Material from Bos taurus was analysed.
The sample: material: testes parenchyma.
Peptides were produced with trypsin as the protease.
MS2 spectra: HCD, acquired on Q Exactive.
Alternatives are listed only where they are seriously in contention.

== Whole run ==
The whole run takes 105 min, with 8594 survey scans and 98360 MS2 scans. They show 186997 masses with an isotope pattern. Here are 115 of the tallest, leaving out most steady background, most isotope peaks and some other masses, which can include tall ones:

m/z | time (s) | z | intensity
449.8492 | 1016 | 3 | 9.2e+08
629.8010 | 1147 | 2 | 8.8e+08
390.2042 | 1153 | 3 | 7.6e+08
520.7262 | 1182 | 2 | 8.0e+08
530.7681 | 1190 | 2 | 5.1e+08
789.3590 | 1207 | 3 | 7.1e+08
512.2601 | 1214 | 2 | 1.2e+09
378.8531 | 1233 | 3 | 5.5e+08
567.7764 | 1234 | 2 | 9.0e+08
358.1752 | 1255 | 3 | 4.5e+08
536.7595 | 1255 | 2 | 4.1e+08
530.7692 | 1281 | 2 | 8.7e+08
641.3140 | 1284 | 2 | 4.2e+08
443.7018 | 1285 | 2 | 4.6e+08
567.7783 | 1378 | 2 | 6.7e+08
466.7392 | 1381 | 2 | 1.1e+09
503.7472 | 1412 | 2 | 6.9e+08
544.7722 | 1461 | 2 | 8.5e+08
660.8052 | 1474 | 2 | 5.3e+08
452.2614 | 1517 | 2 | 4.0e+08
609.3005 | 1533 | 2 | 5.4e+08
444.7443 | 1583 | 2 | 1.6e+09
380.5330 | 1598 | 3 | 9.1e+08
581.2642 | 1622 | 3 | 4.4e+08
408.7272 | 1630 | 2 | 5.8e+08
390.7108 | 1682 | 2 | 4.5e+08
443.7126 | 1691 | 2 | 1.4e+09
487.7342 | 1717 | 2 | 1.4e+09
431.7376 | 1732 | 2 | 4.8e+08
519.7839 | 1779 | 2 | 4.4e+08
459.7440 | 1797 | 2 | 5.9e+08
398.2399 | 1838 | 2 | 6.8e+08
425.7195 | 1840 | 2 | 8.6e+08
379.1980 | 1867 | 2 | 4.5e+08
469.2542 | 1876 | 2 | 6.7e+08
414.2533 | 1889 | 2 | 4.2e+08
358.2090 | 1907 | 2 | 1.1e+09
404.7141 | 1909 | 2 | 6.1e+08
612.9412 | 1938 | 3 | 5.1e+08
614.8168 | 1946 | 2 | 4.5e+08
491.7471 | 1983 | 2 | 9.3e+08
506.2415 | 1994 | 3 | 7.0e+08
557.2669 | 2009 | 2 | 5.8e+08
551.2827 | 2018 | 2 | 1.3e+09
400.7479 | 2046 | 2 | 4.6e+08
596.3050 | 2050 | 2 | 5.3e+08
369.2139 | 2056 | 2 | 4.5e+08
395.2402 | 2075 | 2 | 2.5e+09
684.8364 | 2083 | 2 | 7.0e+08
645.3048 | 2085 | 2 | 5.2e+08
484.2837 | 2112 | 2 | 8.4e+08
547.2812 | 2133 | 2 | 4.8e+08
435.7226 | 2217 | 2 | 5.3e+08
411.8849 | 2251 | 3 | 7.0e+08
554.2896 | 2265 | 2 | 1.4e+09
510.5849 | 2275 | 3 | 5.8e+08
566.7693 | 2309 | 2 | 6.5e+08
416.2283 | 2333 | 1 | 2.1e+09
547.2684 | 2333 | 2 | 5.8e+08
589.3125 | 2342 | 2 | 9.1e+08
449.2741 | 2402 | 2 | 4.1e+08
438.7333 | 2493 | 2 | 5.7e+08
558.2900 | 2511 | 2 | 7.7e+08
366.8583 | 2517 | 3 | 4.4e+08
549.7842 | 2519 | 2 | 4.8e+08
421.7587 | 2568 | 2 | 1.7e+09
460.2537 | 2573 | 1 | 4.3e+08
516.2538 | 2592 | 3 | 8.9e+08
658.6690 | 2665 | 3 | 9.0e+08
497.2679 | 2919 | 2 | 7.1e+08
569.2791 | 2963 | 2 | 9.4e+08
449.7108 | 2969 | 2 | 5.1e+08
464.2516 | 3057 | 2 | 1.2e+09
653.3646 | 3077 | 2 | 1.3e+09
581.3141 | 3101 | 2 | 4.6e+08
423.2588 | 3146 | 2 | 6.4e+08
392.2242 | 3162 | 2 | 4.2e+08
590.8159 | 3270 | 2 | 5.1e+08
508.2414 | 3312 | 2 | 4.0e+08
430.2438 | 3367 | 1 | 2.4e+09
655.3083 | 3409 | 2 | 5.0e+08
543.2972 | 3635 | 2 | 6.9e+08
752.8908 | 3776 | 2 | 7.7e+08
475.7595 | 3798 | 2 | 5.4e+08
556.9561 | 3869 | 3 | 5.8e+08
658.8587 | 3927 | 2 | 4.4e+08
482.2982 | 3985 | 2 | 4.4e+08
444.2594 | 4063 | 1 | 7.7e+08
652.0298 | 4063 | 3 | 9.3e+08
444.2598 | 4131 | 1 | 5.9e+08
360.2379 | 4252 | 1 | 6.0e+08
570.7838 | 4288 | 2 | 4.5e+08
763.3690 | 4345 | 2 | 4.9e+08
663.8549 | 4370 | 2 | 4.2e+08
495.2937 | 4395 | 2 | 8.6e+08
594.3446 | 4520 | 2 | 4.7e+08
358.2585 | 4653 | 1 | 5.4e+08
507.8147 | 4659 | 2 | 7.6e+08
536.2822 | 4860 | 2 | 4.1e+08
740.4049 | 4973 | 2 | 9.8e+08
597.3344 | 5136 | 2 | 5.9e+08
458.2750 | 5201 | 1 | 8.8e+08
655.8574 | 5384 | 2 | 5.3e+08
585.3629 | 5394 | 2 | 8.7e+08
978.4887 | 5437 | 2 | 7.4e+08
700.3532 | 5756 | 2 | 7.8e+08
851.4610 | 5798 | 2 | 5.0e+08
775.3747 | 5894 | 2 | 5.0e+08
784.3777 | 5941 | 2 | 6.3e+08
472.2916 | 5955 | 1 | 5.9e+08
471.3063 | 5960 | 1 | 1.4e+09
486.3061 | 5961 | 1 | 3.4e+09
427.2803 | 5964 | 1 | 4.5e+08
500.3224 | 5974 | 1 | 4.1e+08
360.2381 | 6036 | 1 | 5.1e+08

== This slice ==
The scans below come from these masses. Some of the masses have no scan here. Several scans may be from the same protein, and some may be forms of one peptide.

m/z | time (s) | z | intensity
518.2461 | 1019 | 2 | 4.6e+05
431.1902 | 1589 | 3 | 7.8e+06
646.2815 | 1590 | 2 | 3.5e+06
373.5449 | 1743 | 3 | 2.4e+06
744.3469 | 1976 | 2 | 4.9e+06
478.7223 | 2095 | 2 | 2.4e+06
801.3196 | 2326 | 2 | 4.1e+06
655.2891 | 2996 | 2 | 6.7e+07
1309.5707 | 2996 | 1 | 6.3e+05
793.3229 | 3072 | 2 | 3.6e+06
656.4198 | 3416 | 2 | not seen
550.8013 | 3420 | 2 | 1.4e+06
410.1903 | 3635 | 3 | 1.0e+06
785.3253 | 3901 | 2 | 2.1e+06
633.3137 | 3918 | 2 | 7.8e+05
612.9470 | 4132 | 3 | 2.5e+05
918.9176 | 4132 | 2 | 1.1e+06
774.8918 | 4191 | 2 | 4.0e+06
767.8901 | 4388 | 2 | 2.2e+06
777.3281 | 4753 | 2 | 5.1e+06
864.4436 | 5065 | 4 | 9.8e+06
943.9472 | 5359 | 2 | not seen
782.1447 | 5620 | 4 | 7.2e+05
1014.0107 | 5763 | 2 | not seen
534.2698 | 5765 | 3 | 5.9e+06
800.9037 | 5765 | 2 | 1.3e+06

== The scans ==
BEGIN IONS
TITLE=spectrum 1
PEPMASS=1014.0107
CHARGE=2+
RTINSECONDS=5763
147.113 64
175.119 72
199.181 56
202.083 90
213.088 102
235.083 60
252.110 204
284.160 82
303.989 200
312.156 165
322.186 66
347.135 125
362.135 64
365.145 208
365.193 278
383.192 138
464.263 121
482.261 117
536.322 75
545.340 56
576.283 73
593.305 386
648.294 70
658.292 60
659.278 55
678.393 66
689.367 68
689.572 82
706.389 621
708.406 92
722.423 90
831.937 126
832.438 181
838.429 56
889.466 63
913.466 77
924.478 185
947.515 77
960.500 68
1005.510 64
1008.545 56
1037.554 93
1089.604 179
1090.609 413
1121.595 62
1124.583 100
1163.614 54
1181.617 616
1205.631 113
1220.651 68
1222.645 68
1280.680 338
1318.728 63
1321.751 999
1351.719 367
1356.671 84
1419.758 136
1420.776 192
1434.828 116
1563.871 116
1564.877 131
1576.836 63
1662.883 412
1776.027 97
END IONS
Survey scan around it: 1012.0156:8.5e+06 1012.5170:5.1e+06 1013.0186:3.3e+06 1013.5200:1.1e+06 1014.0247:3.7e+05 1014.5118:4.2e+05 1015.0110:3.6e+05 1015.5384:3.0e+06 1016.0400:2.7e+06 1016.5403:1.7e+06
Putative peptide: NSYPDVAVGSLSDSVTIFR
Conf.: 99%
From: Integrin alpha-6 (ITGA6, E1BFQ6)
Matched peaks: 175.119 is y1, 322.186 is y2, 536.322 is y4, 722.423 is y6, 924.478 is y8, 1037.554 is y9, 1124.583 is y10, 1181.617 is y11, 1280.680 is y12, 1351.719 is y13, 1662.883 is y16, 831.937 is y16^2+, 913.466 is y17^2+, 202.083 is b2, 365.145 is b3, 1163.614 is y11-H2O, 347.135 is b3-H2O, 658.292 is b6-H2O, 659.278 is b6-NH3, 1005.510 is precursor-NH3^2+, 312.156 is PDV internal, 383.192 is PDVA internal, 482.261 is PDVAV internal, 832.438 is y16^2+ iso1

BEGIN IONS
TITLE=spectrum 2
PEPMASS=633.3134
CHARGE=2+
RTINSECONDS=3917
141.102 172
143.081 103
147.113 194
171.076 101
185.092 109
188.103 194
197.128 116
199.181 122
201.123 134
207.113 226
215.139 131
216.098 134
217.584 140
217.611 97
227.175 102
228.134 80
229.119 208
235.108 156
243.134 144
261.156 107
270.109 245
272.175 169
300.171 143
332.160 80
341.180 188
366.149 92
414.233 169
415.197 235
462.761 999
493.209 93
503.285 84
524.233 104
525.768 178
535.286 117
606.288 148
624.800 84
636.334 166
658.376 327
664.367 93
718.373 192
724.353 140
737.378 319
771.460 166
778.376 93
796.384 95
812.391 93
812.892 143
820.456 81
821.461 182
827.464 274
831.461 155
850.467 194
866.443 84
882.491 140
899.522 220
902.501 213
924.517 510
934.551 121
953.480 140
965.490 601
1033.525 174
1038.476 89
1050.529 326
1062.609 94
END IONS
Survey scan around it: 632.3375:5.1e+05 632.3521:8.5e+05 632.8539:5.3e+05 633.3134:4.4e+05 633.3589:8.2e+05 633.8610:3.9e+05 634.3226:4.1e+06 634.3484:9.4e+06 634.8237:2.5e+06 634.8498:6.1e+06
Putative peptide: NTPSFLIAC[+57.0215]N[+0.9840]K
Conf.: 75%
From: Signal recognition particle receptor subunit beta (A0AAA9TYX6), if the peptide is right
Matched peaks: 147.113 is y1, 493.209 is y4, 606.288 is y5, 866.443 is y7, 953.480 is y8, 1050.529 is y9, 525.768 is y9^2+, 216.098 is b2, 188.103 is a2, 624.800 is precursor-NH3^2+

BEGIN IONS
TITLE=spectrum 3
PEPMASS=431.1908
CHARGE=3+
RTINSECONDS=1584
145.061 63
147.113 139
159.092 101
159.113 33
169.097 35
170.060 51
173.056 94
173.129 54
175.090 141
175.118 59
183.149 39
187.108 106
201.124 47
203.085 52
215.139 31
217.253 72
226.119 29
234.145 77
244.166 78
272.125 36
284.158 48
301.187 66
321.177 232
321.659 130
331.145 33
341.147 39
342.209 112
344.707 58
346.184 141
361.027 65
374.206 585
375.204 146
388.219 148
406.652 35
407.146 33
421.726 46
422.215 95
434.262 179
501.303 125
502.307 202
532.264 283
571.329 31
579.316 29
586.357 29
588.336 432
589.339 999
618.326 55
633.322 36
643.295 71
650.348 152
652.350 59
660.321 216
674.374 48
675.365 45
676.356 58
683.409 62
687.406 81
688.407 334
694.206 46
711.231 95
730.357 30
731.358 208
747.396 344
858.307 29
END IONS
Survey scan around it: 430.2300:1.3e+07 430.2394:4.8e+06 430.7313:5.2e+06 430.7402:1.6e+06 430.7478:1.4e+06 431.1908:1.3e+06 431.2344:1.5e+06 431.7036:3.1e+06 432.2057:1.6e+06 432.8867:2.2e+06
Putative peptide: NDHDGDGFISSK
Conf.: 90%
From: peptidylprolyl isomerase (FKBP7, F6RD06)
Matched peaks: 147.113 is y1, 234.145 is y2, 321.177 is y3, 434.262 is y4, 711.231 is b7, 858.307 is b8, 694.206 is b7-NH3

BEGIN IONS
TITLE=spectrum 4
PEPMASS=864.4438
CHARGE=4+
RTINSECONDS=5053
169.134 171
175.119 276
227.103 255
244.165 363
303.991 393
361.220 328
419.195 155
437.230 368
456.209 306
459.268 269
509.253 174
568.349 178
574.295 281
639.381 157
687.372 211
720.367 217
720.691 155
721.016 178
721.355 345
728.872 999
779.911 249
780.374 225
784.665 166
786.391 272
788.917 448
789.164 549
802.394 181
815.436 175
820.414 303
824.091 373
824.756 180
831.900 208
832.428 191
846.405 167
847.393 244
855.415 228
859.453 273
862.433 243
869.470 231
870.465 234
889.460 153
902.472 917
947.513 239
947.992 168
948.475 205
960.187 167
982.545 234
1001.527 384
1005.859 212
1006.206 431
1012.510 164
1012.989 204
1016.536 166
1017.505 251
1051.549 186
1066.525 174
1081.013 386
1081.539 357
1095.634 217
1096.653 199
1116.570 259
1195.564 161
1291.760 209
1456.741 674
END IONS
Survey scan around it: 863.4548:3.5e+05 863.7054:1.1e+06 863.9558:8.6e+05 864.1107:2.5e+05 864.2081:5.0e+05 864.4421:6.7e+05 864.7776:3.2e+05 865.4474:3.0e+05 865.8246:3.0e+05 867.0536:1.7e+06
Putative peptide: IWHHSFYNELRVAP[+15.9949]EEHPTLLTEAPLNPK
Conf.: 30%
From: Actin, aortic smooth muscle (ACTA2, P62739) (or a close relative), if the peptide is right
Matched peaks: 244.165 is y2, 568.349 is y5, 639.381 is y6, 869.470 is y8, 982.545 is y9, 1095.634 is y10, 437.230 is b3, 574.295 is b4, 948.475 is b15^2+, 1012.989 is b16^2+, 721.355 is b17^3+

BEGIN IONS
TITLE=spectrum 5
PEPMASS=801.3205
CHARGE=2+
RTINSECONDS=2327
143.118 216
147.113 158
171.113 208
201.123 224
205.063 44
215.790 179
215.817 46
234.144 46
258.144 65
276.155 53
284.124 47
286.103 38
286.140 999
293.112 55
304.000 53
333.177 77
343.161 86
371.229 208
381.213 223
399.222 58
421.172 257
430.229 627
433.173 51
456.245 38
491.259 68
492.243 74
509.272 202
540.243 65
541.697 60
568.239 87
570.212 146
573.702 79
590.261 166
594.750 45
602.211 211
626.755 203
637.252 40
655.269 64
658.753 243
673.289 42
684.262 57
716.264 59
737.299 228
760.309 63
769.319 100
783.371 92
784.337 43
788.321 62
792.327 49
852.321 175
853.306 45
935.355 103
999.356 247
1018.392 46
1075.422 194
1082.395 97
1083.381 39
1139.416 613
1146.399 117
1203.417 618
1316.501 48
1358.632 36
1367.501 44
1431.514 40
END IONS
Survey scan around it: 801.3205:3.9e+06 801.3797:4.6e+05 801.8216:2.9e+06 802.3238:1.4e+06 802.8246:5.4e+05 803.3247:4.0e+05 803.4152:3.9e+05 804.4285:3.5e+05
Putative peptide: GLDIGM[+31.9898]MDM[+15.9949]C[+57.0215]PGEK
Conf.: 45%
Runners-up: GLDIGMM[+31.9898]DM[+15.9949]C[+57.0215]PGEK [40%]
Positional isomers that this scan does not fully resolve.
From: peptidylprolyl isomerase (FKBP7, F6RD06)
Matched peaks for the first candidate: 147.113 is y1, 276.155 is y2, 333.177 is y3, 430.229 is y4, 590.261 is y5, 737.299 is y6, 852.321 is y7, 1146.399 is y9, 573.702 is y9^2+, 1203.417 is y10, 602.211 is y10^2+, 1316.501 is y11, 658.753 is y11^2+, 1431.514 is y12, 716.264 is y12^2+, 171.113 is b2, 286.140 is b3, 399.222 is b4, 456.245 is b5, 788.321 is y7-CH4SO, 1082.395 is y9-CH4SO, 541.697 is y9-CH4SO^2+, 1139.416 is y10-CH4SO, 570.212 is y10-CH4SO^2+, 626.755 is y11-CH4SO^2+, 684.262 is y12-CH4SO^2+, 381.213 is b4-H2O, 143.118 is a2, 258.144 is a3, 371.229 is a4, 769.319 is precursor-CH4SO^2+, 284.124 is PGE internal

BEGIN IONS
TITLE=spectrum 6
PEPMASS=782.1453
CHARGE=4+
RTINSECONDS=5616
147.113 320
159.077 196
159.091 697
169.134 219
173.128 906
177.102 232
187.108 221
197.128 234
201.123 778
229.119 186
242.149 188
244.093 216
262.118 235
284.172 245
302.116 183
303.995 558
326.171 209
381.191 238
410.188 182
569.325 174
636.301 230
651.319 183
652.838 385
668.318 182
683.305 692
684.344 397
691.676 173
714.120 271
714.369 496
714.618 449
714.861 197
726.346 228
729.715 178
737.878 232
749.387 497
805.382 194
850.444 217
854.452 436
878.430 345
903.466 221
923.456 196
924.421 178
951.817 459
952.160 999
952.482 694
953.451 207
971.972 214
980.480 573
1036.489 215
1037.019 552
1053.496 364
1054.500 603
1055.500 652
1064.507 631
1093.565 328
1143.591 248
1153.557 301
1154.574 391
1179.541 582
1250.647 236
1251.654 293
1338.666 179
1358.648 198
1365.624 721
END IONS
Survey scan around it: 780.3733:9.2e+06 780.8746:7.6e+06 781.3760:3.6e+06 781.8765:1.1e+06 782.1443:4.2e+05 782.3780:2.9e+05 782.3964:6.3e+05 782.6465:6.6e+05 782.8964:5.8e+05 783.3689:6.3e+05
Putative peptide: ASNPVEQDVLIDEQLHSPEGLAVDWVHK
Conf.: 90%
From: Low-density lipoprotein receptor-related protein 8 (LRP8, F6PYA5)
Matched peaks: 147.113 is y1, 284.172 is y2, 569.325 is y4, 684.344 is y5, 854.452 is y7, 1250.647 is y11, 737.878 is y13^2+, 980.480 is y17^2+, 1037.019 is y18^2+, 691.676 is y18^3+, 1093.565 is y19^2+, 951.817 is y25^3+, 714.120 is y25^4+, 159.077 is b2, 726.346 is b7, 971.972 is y17-NH3^2+, 1036.489 is b10-NH3, 242.149 is GLA internal, 326.171 is PVE internal, 159.091 is imm(W), 714.369 is y25^4+ iso1, 714.618 is y25^4+ iso2, 952.160 is y25^3+ iso1, 1251.654 is y11 iso1

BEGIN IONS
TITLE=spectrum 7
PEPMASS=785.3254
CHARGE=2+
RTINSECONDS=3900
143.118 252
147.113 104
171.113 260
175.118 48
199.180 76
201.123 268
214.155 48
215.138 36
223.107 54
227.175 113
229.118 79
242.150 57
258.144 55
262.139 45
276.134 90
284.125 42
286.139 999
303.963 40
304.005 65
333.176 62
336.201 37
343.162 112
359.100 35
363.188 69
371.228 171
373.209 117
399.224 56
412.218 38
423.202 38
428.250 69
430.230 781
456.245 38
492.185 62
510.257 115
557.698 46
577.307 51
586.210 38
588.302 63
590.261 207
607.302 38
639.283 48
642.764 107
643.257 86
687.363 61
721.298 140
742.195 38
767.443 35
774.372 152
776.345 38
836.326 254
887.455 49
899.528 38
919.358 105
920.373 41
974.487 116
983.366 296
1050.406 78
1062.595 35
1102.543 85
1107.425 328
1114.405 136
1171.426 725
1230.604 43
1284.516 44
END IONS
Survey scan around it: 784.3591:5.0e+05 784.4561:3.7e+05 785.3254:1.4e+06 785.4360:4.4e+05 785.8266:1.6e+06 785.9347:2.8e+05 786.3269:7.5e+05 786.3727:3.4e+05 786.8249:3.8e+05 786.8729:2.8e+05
Putative peptide: GLDIGMM[+15.9949]DMC[+57.0215]PGEK
Conf.: 99%
From: peptidylprolyl isomerase (FKBP7, F6RD06)
Matched peaks: 147.113 is y1, 333.176 is y3, 430.230 is y4, 590.261 is y5, 721.298 is y6, 836.326 is y7, 983.366 is y8, 492.185 is y8^2+, 1114.405 is y9, 1171.426 is y10, 586.210 is y10^2+, 1284.516 is y11, 642.764 is y11^2+, 171.113 is b2, 286.139 is b3, 399.224 is b4, 456.245 is b5, 412.218 is y4-H2O, 1050.406 is y9-CH4SO, 1107.425 is y10-CH4SO, 143.118 is a2, 258.144 is a3, 371.228 is a4, 428.250 is a5, 201.123 is LD-CO internal, 229.118 is LD internal, 284.125 is PGE internal

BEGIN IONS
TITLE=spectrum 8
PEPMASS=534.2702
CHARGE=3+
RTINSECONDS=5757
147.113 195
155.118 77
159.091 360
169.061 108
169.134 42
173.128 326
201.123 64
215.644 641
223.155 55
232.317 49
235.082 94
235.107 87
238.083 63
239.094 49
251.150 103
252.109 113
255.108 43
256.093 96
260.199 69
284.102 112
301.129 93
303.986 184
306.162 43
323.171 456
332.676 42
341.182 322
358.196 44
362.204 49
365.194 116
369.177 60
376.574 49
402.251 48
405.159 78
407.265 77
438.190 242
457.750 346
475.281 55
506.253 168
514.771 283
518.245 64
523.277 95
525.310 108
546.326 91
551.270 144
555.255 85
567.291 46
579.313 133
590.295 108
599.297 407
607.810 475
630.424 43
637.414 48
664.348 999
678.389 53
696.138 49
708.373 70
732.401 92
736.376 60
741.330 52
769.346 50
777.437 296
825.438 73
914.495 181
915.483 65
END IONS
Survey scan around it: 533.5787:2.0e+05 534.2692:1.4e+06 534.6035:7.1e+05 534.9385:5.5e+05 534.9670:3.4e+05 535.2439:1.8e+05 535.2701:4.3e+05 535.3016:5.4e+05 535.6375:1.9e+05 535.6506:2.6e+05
Putative peptide: EGSIWNHLPC[+57.0215]FLK
Conf.: 99%
From: LMAN2 protein (LMAN2, A6QP36)
Matched peaks: 147.113 is y1, 260.199 is y2, 407.265 is y3, 567.291 is y4, 664.348 is y5, 332.676 is y5^2+, 777.437 is y6, 914.495 is y7, 457.750 is y7^2+, 514.771 is y8^2+, 607.810 is y9^2+, 736.376 is y12^2+, 506.253 is y8-NH3^2+, 599.297 is y9-NH3^2+, 169.061 is b2-H2O, 256.093 is b3-H2O, 369.177 is b4-H2O, 555.255 is b5-H2O, 173.128 is SI-CO internal, 201.123 is SI internal, 223.155 is HL-CO internal, 251.150 is HL internal, 252.109 is NH internal, 301.129 is WN internal, 365.194 is NHL internal, 405.159 is PC[+57.0215]F internal, 438.190 is WNH internal, 518.245 is LPC[+57.0215]F internal, 551.270 is IWNH internal, 159.091 is imm(W)

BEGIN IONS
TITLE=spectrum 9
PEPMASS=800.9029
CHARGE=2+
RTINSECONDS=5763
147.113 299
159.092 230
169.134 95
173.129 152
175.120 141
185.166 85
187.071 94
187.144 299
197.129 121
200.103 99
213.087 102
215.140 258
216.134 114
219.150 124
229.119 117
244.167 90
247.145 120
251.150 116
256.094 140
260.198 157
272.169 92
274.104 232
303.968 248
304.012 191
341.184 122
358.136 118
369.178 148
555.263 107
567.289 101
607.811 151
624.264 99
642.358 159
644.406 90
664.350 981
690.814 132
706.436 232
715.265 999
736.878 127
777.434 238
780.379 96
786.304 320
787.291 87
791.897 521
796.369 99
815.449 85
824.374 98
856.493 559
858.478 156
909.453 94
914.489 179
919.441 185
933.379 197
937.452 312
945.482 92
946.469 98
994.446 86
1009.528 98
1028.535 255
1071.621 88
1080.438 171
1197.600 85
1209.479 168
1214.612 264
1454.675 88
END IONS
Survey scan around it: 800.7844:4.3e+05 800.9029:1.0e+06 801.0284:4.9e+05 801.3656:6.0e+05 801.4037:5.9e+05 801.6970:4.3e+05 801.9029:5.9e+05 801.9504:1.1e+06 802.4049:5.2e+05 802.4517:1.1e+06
The same neutral mass as scan 8, at another charge and at about the same time. Recurring here: that scan's y1, y2, y4, y5, y6, y7 and y9^2+.
Putative peptide: EGSIWNHLPC[+57.0215]FLK
Conf.: 99%
From: LMAN2 protein (LMAN2, A6QP36)
Matched peaks: 147.113 is y1, 260.198 is y2, 567.289 is y4, 664.350 is y5, 777.434 is y6, 914.489 is y7, 1028.535 is y8, 1214.612 is y9, 607.811 is y9^2+, 187.071 is b2, 274.104 is b3, 824.374 is b7, 937.452 is b8, 1454.675 is b12, 1197.600 is y9-NH3, 256.094 is b3-H2O, 369.178 is b4-H2O, 555.263 is b5-H2O, 919.441 is b8-H2O, 796.369 is a7, 909.453 is a8, 791.897 is precursor-H2O^2+, 251.150 is HL internal, 159.092 is imm(W)

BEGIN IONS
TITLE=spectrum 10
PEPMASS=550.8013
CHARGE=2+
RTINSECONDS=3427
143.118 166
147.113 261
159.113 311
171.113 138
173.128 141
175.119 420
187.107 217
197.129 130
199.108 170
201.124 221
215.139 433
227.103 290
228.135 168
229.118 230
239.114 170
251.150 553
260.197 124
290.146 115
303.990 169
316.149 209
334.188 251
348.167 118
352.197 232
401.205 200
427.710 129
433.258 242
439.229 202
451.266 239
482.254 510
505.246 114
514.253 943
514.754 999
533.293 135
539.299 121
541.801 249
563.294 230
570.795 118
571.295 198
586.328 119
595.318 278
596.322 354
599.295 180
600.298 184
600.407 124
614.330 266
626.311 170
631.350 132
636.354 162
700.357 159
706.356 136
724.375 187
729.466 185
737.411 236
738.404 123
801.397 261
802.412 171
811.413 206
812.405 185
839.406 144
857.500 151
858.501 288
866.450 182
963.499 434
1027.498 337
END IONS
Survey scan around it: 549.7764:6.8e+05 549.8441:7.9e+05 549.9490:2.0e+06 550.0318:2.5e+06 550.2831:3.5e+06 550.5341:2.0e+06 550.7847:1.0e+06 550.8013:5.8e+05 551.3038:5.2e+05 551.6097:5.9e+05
Putative peptide: no peptide assigned
Several fragments fit a peptide of similar m/z: LHTVYQSVELPETHQM[+15.9949]LR (4+), giving 175.119 is y1, 251.150 is b2, 352.197 is b3, 451.266 is b4, 563.294 is y4, 614.330 is b5, 700.357 is y5, 1027.498 is y8

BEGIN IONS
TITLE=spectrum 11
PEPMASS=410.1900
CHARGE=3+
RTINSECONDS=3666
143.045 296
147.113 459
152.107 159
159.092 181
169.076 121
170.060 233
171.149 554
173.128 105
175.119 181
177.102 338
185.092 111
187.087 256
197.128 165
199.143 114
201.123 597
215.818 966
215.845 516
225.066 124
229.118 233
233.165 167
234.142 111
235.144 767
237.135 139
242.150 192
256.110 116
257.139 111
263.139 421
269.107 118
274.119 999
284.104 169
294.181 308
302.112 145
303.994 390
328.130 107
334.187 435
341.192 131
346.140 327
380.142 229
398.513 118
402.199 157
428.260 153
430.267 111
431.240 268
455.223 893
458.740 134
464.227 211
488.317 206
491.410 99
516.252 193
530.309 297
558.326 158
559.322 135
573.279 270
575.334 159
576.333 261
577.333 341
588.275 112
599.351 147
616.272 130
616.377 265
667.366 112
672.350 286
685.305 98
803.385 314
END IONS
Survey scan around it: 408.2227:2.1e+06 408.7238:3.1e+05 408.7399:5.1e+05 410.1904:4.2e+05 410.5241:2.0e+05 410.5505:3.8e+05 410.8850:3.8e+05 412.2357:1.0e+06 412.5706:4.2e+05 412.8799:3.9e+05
Putative peptide: DWEMHVHFK
Conf.: 99%
From: LMAN2 protein (LMAN2, A6QP36)
Matched peaks: 147.113 is y1, 294.181 is y2, 431.240 is y3, 530.309 is y4, 667.366 is y5, 334.187 is y5^2+, 464.227 is y7^2+, 302.112 is b2, 455.223 is y7-H2O^2+, 284.104 is b2-H2O, 274.119 is a2, 159.092 is imm(W)

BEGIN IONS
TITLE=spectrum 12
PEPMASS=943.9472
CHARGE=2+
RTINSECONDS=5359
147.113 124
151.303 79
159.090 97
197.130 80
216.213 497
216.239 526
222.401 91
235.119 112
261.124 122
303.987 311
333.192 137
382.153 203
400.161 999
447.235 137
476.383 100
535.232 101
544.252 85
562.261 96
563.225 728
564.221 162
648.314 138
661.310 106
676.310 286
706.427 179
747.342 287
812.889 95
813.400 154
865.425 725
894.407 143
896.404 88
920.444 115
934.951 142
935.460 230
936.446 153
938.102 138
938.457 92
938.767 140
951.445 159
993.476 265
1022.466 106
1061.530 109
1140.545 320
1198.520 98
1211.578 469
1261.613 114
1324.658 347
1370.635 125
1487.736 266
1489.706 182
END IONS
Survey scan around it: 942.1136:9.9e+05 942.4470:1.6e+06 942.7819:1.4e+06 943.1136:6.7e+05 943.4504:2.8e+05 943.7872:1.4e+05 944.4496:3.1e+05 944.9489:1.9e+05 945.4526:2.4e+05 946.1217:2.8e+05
Putative peptide: DFHYIAFGAPGTYNWK
Conf.: 99%
From: Integrin alpha-6 (ITGA6, E1BFQ6)
Matched peaks: 147.113 is y1, 333.192 is y2, 447.235 is y3, 865.425 is y7, 936.446 is y8, 993.476 is y9, 1140.545 is y10, 1211.578 is y11, 1324.658 is y12, 1487.736 is y13, 812.889 is y14^2+, 400.161 is b3, 563.225 is b4, 676.310 is b5, 747.342 is b6, 894.407 is b7, 951.445 is b8, 1022.466 is b9, 562.261 is y10-NH3^2+, 382.153 is b3-H2O, 535.232 is a4, 648.314 is a5, 934.951 is precursor-H2O^2+, 159.090 is imm(W), 935.460 is precursor-H2O^2+ iso1

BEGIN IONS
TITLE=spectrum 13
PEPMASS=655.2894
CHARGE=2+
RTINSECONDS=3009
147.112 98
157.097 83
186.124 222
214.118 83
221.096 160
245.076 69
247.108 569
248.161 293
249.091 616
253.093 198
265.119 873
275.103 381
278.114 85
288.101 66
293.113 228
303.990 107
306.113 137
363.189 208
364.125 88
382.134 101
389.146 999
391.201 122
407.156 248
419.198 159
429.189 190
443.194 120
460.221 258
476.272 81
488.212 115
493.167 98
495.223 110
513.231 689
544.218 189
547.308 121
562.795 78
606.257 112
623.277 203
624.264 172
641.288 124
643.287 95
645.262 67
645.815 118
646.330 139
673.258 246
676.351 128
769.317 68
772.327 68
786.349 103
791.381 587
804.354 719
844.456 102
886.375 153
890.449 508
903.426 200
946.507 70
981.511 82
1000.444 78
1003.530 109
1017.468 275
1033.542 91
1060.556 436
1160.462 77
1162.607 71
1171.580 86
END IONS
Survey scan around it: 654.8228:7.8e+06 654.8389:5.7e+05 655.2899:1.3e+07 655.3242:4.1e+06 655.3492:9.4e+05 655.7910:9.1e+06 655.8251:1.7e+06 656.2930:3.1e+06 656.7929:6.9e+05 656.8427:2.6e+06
Putative peptide: EYNVYQHDEL
Conf.: 99%
From: peptidylprolyl isomerase (FKBP7, F6RD06)
Matched peaks: 513.231 is y4, 641.288 is y5, 804.354 is y6, 903.426 is y7, 1017.468 is y8, 293.113 is b2, 407.156 is b3, 495.223 is y4-H2O, 623.277 is y5-H2O, 624.264 is y5-NH3, 786.349 is y6-H2O, 1000.444 is y8-NH3, 275.103 is b2-H2O, 389.146 is b3-H2O, 488.212 is b4-H2O, 1160.462 is b9-H2O, 265.119 is a2, 186.124 is NV-CO internal, 214.118 is NV internal, 245.076 is DE internal, 253.093 is HD internal, 278.114 is YN internal, 364.125 is HDE-H2O internal, 382.134 is HDE internal, 391.201 is VYQ internal, 429.189 is YQH internal, 544.218 is YQHD internal
Likely also present: M[+15.9949]TGLVDEAIDTK (2+), giving 147.112 is y1, 248.161 is y2, 249.091 is b2, 306.113 is b3, 363.189 is y3, 419.198 is b4, 476.272 is y4, 547.308 is y5, 676.351 is y6, 791.381 is y7, 890.449 is y8, 1003.530 is y9, 1060.556 is y10

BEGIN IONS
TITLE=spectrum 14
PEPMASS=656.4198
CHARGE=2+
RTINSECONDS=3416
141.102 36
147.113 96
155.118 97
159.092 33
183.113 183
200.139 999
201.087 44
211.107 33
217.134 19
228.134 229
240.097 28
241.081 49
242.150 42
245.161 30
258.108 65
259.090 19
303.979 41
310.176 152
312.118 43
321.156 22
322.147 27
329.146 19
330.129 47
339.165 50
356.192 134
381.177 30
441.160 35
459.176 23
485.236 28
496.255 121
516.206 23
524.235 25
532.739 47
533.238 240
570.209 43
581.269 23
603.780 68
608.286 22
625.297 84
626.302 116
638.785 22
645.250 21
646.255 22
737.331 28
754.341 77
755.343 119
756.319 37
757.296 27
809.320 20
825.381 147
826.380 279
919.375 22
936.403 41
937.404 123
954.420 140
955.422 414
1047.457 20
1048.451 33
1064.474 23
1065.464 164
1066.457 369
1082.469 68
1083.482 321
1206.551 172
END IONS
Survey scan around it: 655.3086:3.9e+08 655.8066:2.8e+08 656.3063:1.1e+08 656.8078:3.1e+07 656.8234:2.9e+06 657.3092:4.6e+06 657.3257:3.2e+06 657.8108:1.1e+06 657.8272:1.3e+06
Putative peptide: unassigned
Several fragments fit a peptide of similar m/z: NLQEAEEWYK (2+), giving 147.113 is y1, 228.134 is b2, 310.176 is y2, 356.192 is b3, 485.236 is b4, 496.255 is y3, 625.297 is y4, 754.341 is y5, 825.381 is y6, 954.420 is y7

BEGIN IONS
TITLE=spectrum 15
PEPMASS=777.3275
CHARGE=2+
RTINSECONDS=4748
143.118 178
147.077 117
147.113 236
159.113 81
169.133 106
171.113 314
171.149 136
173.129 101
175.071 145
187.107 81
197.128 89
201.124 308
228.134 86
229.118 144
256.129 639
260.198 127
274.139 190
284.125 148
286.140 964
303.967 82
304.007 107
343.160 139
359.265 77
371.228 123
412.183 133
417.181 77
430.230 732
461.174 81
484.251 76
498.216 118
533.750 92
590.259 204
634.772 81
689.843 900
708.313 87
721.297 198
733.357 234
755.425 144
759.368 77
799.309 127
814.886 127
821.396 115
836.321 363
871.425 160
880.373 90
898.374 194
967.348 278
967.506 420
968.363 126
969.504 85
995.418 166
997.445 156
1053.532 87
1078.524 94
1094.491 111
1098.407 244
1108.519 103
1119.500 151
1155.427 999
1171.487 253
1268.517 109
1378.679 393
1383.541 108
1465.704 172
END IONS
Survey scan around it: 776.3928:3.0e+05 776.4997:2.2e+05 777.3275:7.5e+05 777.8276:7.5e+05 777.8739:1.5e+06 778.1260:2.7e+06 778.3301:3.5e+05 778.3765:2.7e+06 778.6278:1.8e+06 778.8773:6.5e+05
Relative to scan 7, the neutral mass is about 16.00 Da lighter. The peaks in common include scan 7's b2, b3, y1, y4, y5, y6 and y7. Moved by the same mass: scan 7's y9 to 1098.407, y10 to 1155.427, y11 to 1268.517.
Putative peptide: GLDIGMMDMC[+57.0215]PGEK
Conf.: 99%
From: peptidylprolyl isomerase (FKBP7, F6RD06)
Matched peaks: 147.113 is y1, 430.230 is y4, 590.259 is y5, 721.297 is y6, 836.321 is y7, 1098.407 is y9, 1155.427 is y10, 1268.517 is y11, 1383.541 is y12, 171.113 is b2, 286.140 is b3, 143.118 is a2, 284.125 is PGE internal, 417.181 is DIGM internal

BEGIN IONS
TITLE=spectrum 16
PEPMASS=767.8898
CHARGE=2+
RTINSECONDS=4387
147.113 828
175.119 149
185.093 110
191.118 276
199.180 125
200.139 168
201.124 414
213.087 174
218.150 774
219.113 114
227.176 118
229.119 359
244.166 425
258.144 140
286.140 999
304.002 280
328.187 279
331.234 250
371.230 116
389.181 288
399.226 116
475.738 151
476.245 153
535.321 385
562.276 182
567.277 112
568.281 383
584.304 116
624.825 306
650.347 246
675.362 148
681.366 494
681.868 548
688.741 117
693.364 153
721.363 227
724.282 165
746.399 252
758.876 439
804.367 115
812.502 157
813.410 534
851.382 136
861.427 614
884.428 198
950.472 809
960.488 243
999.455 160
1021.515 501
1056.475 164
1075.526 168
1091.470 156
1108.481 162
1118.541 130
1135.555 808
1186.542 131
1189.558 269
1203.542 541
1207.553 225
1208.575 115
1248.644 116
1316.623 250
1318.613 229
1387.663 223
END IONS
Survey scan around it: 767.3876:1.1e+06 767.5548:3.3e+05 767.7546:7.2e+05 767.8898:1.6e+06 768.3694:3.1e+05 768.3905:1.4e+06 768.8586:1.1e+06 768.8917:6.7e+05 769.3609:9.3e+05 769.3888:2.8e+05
Putative peptide: GDLLNAHYDGFLAK at M+1
Conf.: 99%
From: peptidylprolyl isomerase (FKBP7, F6RD06)
Matched peaks: 147.113 is y1, 218.150 is y2, 331.234 is y3, 535.321 is y5, 650.347 is y6, 813.410 is y7, 950.472 is y8, 475.738 is y8^2+, 1021.515 is y9, 1135.555 is y10, 568.281 is y10^2+, 1248.644 is y11, 624.825 is y11^2+, 681.366 is y12^2+, 286.140 is b3, 399.226 is b4, 584.304 is b6, 721.363 is b7, 884.428 is b8, 999.455 is b9, 1056.475 is b10, 1203.542 is b11, 1316.623 is b12, 1387.663 is b13, 200.139 is y2-H2O, 201.124 is y2-NH3, 567.277 is b6-NH3, 258.144 is a3, 371.230 is a4, 693.364 is a7, 758.876 is precursor-NH3^2+, 199.180 is LL-CO internal, 227.176 is LL internal, 229.119 is DL internal, 476.245 is y8^2+ iso1, 681.868 is y12^2+ iso1

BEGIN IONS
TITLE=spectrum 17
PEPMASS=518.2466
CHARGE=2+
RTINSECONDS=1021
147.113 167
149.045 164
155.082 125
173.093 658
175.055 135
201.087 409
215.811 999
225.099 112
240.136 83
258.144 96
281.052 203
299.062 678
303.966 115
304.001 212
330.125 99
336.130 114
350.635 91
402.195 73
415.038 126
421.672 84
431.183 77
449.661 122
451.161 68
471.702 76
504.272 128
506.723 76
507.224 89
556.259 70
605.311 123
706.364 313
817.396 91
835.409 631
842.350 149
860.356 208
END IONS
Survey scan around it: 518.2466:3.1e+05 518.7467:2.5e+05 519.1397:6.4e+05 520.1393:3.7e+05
Putative peptide: AEETTEEVK
Conf.: 99%
From: peptidylprolyl isomerase (FKBP7, F6RD06)
Matched peaks: 147.113 is y1, 504.272 is y4, 605.311 is y5, 706.364 is y6, 835.409 is y7, 201.087 is b2, 330.125 is b3, 431.183 is b4, 817.396 is y7-H2O, 173.093 is a2

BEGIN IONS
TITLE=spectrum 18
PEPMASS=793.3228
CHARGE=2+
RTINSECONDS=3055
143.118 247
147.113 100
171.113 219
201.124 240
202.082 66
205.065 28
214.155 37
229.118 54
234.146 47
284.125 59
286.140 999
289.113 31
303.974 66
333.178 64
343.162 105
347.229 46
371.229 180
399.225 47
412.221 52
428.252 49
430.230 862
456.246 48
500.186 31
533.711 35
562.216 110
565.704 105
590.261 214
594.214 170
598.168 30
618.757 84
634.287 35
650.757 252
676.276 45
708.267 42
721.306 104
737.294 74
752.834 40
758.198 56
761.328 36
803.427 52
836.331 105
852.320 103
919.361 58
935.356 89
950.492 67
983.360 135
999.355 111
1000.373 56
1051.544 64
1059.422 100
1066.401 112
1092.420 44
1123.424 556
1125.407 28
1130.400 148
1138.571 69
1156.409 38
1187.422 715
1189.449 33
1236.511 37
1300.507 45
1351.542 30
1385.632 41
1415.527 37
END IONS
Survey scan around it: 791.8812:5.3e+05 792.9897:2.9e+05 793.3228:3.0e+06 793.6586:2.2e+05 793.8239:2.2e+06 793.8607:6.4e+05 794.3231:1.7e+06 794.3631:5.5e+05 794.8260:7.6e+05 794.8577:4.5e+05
Compared with scan 7, this peptide measures about 15.99 Da heavier. The peaks in common include that scan's b5, y1, y3, y4, y5, y6, y7 and y8. Shifted by that mass, divided by the ion's charge: scan 7's y9 to 1130.400, y10 to 1187.422, y10^2+ to 594.214, y11 to 1300.507, y11^2+ to 650.757.
Putative peptide: GLDIGM[+15.9949]M[+15.9949]DMC[+57.0215]PGEK
Conf.: 60%
Runners-up: GLDIGM[+15.9949]MDM[+15.9949]C[+57.0215]PGEK [20%]; GLDIGMM[+15.9949]DM[+15.9949]C[+57.0215]PGEK [20%]
Positional isomers that this scan does not fully resolve.
From: peptidylprolyl isomerase (FKBP7, F6RD06)
Matched peaks for the first candidate: 147.113 is y1, 333.178 is y3, 430.230 is y4, 590.261 is y5, 721.306 is y6, 836.331 is y7, 983.360 is y8, 1130.400 is y9, 565.704 is y9^2+, 1187.422 is y10, 594.214 is y10^2+, 1300.507 is y11, 650.757 is y11^2+, 1415.527 is y12, 708.267 is y12^2+, 171.113 is b2, 286.140 is b3, 399.225 is b4, 456.246 is b5, 1156.409 is b10, 412.221 is y4-H2O, 919.361 is y8-CH4SO, 1066.401 is y9-CH4SO, 1123.424 is y10-CH4SO, 562.216 is y10-CH4SO^2+, 1236.511 is y11-CH4SO, 618.757 is y11-CH4SO^2+, 1351.542 is y12-CH4SO, 676.276 is y12-CH4SO^2+, 1092.420 is b10-CH4SO, 143.118 is a2, 371.229 is a4, 428.252 is a5, 761.328 is precursor-CH4SO^2+, 201.124 is LD-CO internal, 205.065 is GM[+15.9949] internal, 229.118 is LD internal, 284.125 is PGE internal

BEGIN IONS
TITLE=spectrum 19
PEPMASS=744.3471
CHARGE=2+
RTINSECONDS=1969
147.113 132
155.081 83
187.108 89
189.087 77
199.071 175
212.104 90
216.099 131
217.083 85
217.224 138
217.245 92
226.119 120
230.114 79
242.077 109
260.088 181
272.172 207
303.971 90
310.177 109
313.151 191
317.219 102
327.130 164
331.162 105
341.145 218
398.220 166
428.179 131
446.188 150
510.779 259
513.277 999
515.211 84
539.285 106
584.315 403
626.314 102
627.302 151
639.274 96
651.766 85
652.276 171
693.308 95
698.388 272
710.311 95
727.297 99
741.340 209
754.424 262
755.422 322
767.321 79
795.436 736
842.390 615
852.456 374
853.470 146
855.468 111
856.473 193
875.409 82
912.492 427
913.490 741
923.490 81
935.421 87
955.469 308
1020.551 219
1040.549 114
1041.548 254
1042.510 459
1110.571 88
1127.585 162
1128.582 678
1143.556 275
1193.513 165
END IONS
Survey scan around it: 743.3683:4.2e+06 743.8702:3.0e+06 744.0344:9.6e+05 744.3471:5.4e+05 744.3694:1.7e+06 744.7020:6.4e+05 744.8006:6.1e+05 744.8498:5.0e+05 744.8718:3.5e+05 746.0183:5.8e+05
Putative peptide: DTQTSITDSSAAYK
Conf.: 99%
From: Signal recognition particle receptor subunit beta (A0AAA9TYX6)
Matched peaks: 147.113 is y1, 310.177 is y2, 539.285 is y5, 626.314 is y6, 741.340 is y7, 842.390 is y8, 955.469 is y9, 1042.510 is y10, 1143.556 is y11, 217.083 is b2, 446.188 is b4, 627.302 is y12-H2O^2+, 199.071 is b2-H2O, 327.130 is b3-H2O, 428.179 is b4-H2O, 515.211 is b5-H2O, 189.087 is a2, 212.104 is SAA-H2O internal, 230.114 is SAA internal, 313.151 is TQT-H2O internal, 331.162 is TQT internal
Likely also present: GDSVSQGTGLAPGSPR (2+), giving 260.088 is b3, 272.172 is y2, 513.277 is y5, 584.315 is y6, 754.424 is y8, 855.468 is y9, 912.492 is y10, 1040.549 is y11, 1127.585 is y12

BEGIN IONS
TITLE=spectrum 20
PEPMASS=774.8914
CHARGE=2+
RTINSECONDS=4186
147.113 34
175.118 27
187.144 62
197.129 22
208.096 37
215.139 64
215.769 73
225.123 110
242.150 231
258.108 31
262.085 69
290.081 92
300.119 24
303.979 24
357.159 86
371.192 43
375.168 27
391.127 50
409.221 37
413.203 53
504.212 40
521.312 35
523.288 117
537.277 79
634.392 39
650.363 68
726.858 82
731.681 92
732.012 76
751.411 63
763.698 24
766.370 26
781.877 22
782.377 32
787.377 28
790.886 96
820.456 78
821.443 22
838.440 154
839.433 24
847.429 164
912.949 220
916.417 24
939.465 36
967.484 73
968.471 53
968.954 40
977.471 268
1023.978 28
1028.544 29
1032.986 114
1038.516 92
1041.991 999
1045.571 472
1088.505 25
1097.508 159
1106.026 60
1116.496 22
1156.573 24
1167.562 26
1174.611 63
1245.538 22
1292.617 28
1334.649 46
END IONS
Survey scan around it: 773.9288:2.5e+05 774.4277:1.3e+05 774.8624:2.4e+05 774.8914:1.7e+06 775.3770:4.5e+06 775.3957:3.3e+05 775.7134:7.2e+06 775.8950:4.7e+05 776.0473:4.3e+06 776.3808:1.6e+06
Putative peptide: ITC[+57.0215]EPQGEINFLK
Conf.: 99%
From: Integrin alpha-6 (ITGA6, E1BFQ6)
Matched peaks: 147.113 is y1, 521.312 is y4, 634.392 is y5, 820.456 is y7, 1045.571 is y9, 523.288 is y9^2+, 1174.611 is y10, 1334.649 is y11, 215.139 is b2, 375.168 is b3, 504.212 is b4, 1028.544 is y9-NH3, 197.129 is b2-H2O, 357.159 is b3-H2O, 187.144 is a2, 766.370 is precursor-NH3^2+, 391.127 is TC[+57.0215]E internal
Likely also present: LQEEMLQREEAESTLQSFR (3+), giving 175.118 is y1, 242.150 is b2, 371.192 is b3, 409.221 is y3, 537.277 is y4, 650.363 is y5, 751.411 is y6, 838.440 is y7, 967.484 is y8, 1038.516 is y9, 1167.562 is y10

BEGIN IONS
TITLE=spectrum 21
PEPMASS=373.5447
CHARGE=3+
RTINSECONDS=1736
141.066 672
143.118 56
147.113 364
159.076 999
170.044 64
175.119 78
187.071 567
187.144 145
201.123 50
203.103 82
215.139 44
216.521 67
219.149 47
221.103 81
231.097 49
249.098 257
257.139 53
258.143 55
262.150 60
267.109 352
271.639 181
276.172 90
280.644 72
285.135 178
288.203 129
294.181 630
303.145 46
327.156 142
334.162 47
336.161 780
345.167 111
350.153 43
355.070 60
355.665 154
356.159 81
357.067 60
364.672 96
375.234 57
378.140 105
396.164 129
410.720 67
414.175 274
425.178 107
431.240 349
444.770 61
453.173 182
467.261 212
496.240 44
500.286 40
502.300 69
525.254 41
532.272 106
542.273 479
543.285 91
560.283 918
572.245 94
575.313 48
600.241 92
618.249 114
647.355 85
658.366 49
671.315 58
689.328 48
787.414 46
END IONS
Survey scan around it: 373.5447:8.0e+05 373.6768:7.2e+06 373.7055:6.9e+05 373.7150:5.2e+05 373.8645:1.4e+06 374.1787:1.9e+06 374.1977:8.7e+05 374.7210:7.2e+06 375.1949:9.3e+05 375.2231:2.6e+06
Putative peptide: TEISHYLKK
Conf.: 75%
From: peptidylprolyl isomerase (FKBP7, F6RD06), if the peptide is right
Matched peaks: 147.113 is y1, 444.770 is y7^2+, 231.097 is b2, 500.286 is y8-H2O^2+, 203.103 is a2

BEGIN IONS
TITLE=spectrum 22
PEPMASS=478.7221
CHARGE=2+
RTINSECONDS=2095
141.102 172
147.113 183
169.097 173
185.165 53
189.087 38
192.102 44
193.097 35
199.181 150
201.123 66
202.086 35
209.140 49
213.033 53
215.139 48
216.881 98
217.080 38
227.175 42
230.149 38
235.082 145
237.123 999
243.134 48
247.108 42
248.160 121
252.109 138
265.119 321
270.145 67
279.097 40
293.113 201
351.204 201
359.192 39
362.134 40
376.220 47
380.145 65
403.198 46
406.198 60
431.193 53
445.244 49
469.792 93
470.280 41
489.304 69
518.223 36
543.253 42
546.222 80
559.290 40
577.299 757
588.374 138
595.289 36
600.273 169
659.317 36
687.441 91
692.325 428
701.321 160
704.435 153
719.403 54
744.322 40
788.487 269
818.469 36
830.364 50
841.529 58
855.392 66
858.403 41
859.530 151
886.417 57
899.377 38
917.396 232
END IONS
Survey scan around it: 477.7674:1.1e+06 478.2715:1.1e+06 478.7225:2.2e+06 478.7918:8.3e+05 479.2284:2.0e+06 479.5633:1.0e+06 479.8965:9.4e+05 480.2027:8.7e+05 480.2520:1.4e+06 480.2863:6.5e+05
Putative peptide: TYDPEGFK
Conf.: 99%
From: Diphosphoinositol polyphosphate phosphohydrolase 3-beta (NUDT11, Q58CW0)
Matched peaks: 147.113 is y1, 351.204 is y3, 577.299 is y5, 692.325 is y6, 855.392 is y7, 265.119 is b2, 380.145 is b3, 559.290 is y5-H2O, 247.108 is b2-H2O, 362.134 is b3-H2O, 237.123 is a2, 279.097 is YD internal, 431.193 is PEGF internal

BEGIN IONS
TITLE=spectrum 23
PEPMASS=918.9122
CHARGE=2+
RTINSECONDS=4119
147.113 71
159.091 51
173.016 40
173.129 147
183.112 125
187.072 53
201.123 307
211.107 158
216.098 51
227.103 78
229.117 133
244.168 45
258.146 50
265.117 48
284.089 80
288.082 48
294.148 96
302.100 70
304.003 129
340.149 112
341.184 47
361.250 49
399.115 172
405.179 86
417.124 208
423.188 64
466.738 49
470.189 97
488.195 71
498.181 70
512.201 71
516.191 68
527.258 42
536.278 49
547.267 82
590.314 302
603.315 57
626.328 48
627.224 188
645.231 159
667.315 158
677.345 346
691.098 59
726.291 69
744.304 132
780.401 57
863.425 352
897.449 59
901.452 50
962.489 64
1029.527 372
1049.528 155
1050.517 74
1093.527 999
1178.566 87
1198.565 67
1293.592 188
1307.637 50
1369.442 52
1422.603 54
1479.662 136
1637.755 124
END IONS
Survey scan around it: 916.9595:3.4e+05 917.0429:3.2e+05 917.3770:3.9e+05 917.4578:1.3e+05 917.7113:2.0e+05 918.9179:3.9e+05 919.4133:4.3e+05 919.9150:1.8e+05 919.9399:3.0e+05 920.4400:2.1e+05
Putative peptide: EVEGDDVPESIMLEM[+15.9949]K
Conf.: 99%
From: Heterogeneous nuclear ribonucleoprotein U-like protein 2 (HNRNPUL2, E1BNQ9)
Matched peaks: 147.113 is y1, 294.148 is y2, 423.188 is y3, 536.278 is y4, 667.315 is y5, 780.401 is y6, 1093.527 is y9, 547.267 is y9^2+, 1307.637 is y11, 1479.662 is y13, 229.117 is b2, 645.231 is b6, 744.304 is b7, 405.179 is y3-H2O, 603.315 is y5-CH4SO, 1029.527 is y9-CH4SO, 211.107 is b2-H2O, 340.149 is b3-H2O, 512.201 is b5-H2O, 627.224 is b6-H2O, 726.291 is b7-H2O, 201.123 is a2, 187.072 is EG internal, 227.103 is PE internal, 284.089 is EGD-H2O internal, 288.082 is GDD internal, 302.100 is EGD internal, 417.124 is EGDD internal

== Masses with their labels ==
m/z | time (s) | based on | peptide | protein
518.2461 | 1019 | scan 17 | AEETTEEVK | FKBP7
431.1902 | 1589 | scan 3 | NDHDGDGFISSK | FKBP7
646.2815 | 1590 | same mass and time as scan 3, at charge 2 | NDHDGDGFISSK | FKBP7
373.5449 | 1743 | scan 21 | TEISHYLKK (uncertain) | FKBP7, if the peptide is right
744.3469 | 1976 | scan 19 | DTQTSITDSSAAYK | Signal recognition particle receptor subunit beta (A0AAA9TYX6)
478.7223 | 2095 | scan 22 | TYDPEGFK | NUDT11
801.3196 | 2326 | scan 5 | GLDIGM[+31.9898]MDM[+15.9949]C[+57.0215]PGEK (site uncertain) | FKBP7
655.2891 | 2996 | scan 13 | EYNVYQHDEL | FKBP7
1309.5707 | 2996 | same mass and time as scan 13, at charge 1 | EYNVYQHDEL | FKBP7
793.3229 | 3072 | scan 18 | GLDIGM[+15.9949]M[+15.9949]DMC[+57.0215]PGEK (site uncertain) | FKBP7
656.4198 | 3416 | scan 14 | unknown | -
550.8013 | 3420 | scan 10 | unknown | -
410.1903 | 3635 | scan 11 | DWEMHVHFK | LMAN2
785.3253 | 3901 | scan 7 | GLDIGMM[+15.9949]DMC[+57.0215]PGEK | FKBP7
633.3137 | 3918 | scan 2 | NTPSFLIAC[+57.0215]N[+0.9840]K (uncertain) | Signal recognition particle receptor subunit beta (A0AAA9TYX6), if the peptide is right
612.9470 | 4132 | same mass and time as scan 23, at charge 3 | EVEGDDVPESIMLEM[+15.9949]K | HNRNPUL2
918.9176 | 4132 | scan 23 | EVEGDDVPESIMLEM[+15.9949]K | HNRNPUL2
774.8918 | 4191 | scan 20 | ITC[+57.0215]EPQGEINFLK | ITGA6
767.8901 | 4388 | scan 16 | GDLLNAHYDGFLAK at M+1 | FKBP7
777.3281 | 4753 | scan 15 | GLDIGMMDMC[+57.0215]PGEK | FKBP7
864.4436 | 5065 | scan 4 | IWHHSFYNELRVAP[+15.9949]EEHPTLLTEAPLNPK (only a guess) | ACTA2 (or a close relative), if the peptide is right
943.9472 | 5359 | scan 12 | DFHYIAFGAPGTYNWK | ITGA6
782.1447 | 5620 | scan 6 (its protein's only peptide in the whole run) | ASNPVEQDVLIDEQLHSPEGLAVDWVHK | LRP8 (rests on one peptide)
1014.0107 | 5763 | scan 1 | NSYPDVAVGSLSDSVTIFR | ITGA6
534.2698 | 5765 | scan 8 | EGSIWNHLPC[+57.0215]FLK | LMAN2
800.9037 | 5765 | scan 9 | EGSIWNHLPC[+57.0215]FLK | LMAN2

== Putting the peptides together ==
- Scans 1, 12 and 20: 3 peptides of Integrin alpha-6 (ITGA6, E1BFQ6). These scans cover residues 199-214, 484-502 and 918-930 of its 1130 residues.
- Scans 3, 5, 7, 13, 15, 16, 17 and 18: 5 peptides of peptidylprolyl isomerase (FKBP7, F6RD06). These scans cover residues 28-36, 53-66, 95-108 and 201-222 of its 222 residues. Scan 21 may belong here too.
- Scans 8, 9 and 11: 2 peptides of LMAN2 protein (LMAN2, A6QP36). These scans cover residues 101-122 of its 359 residues.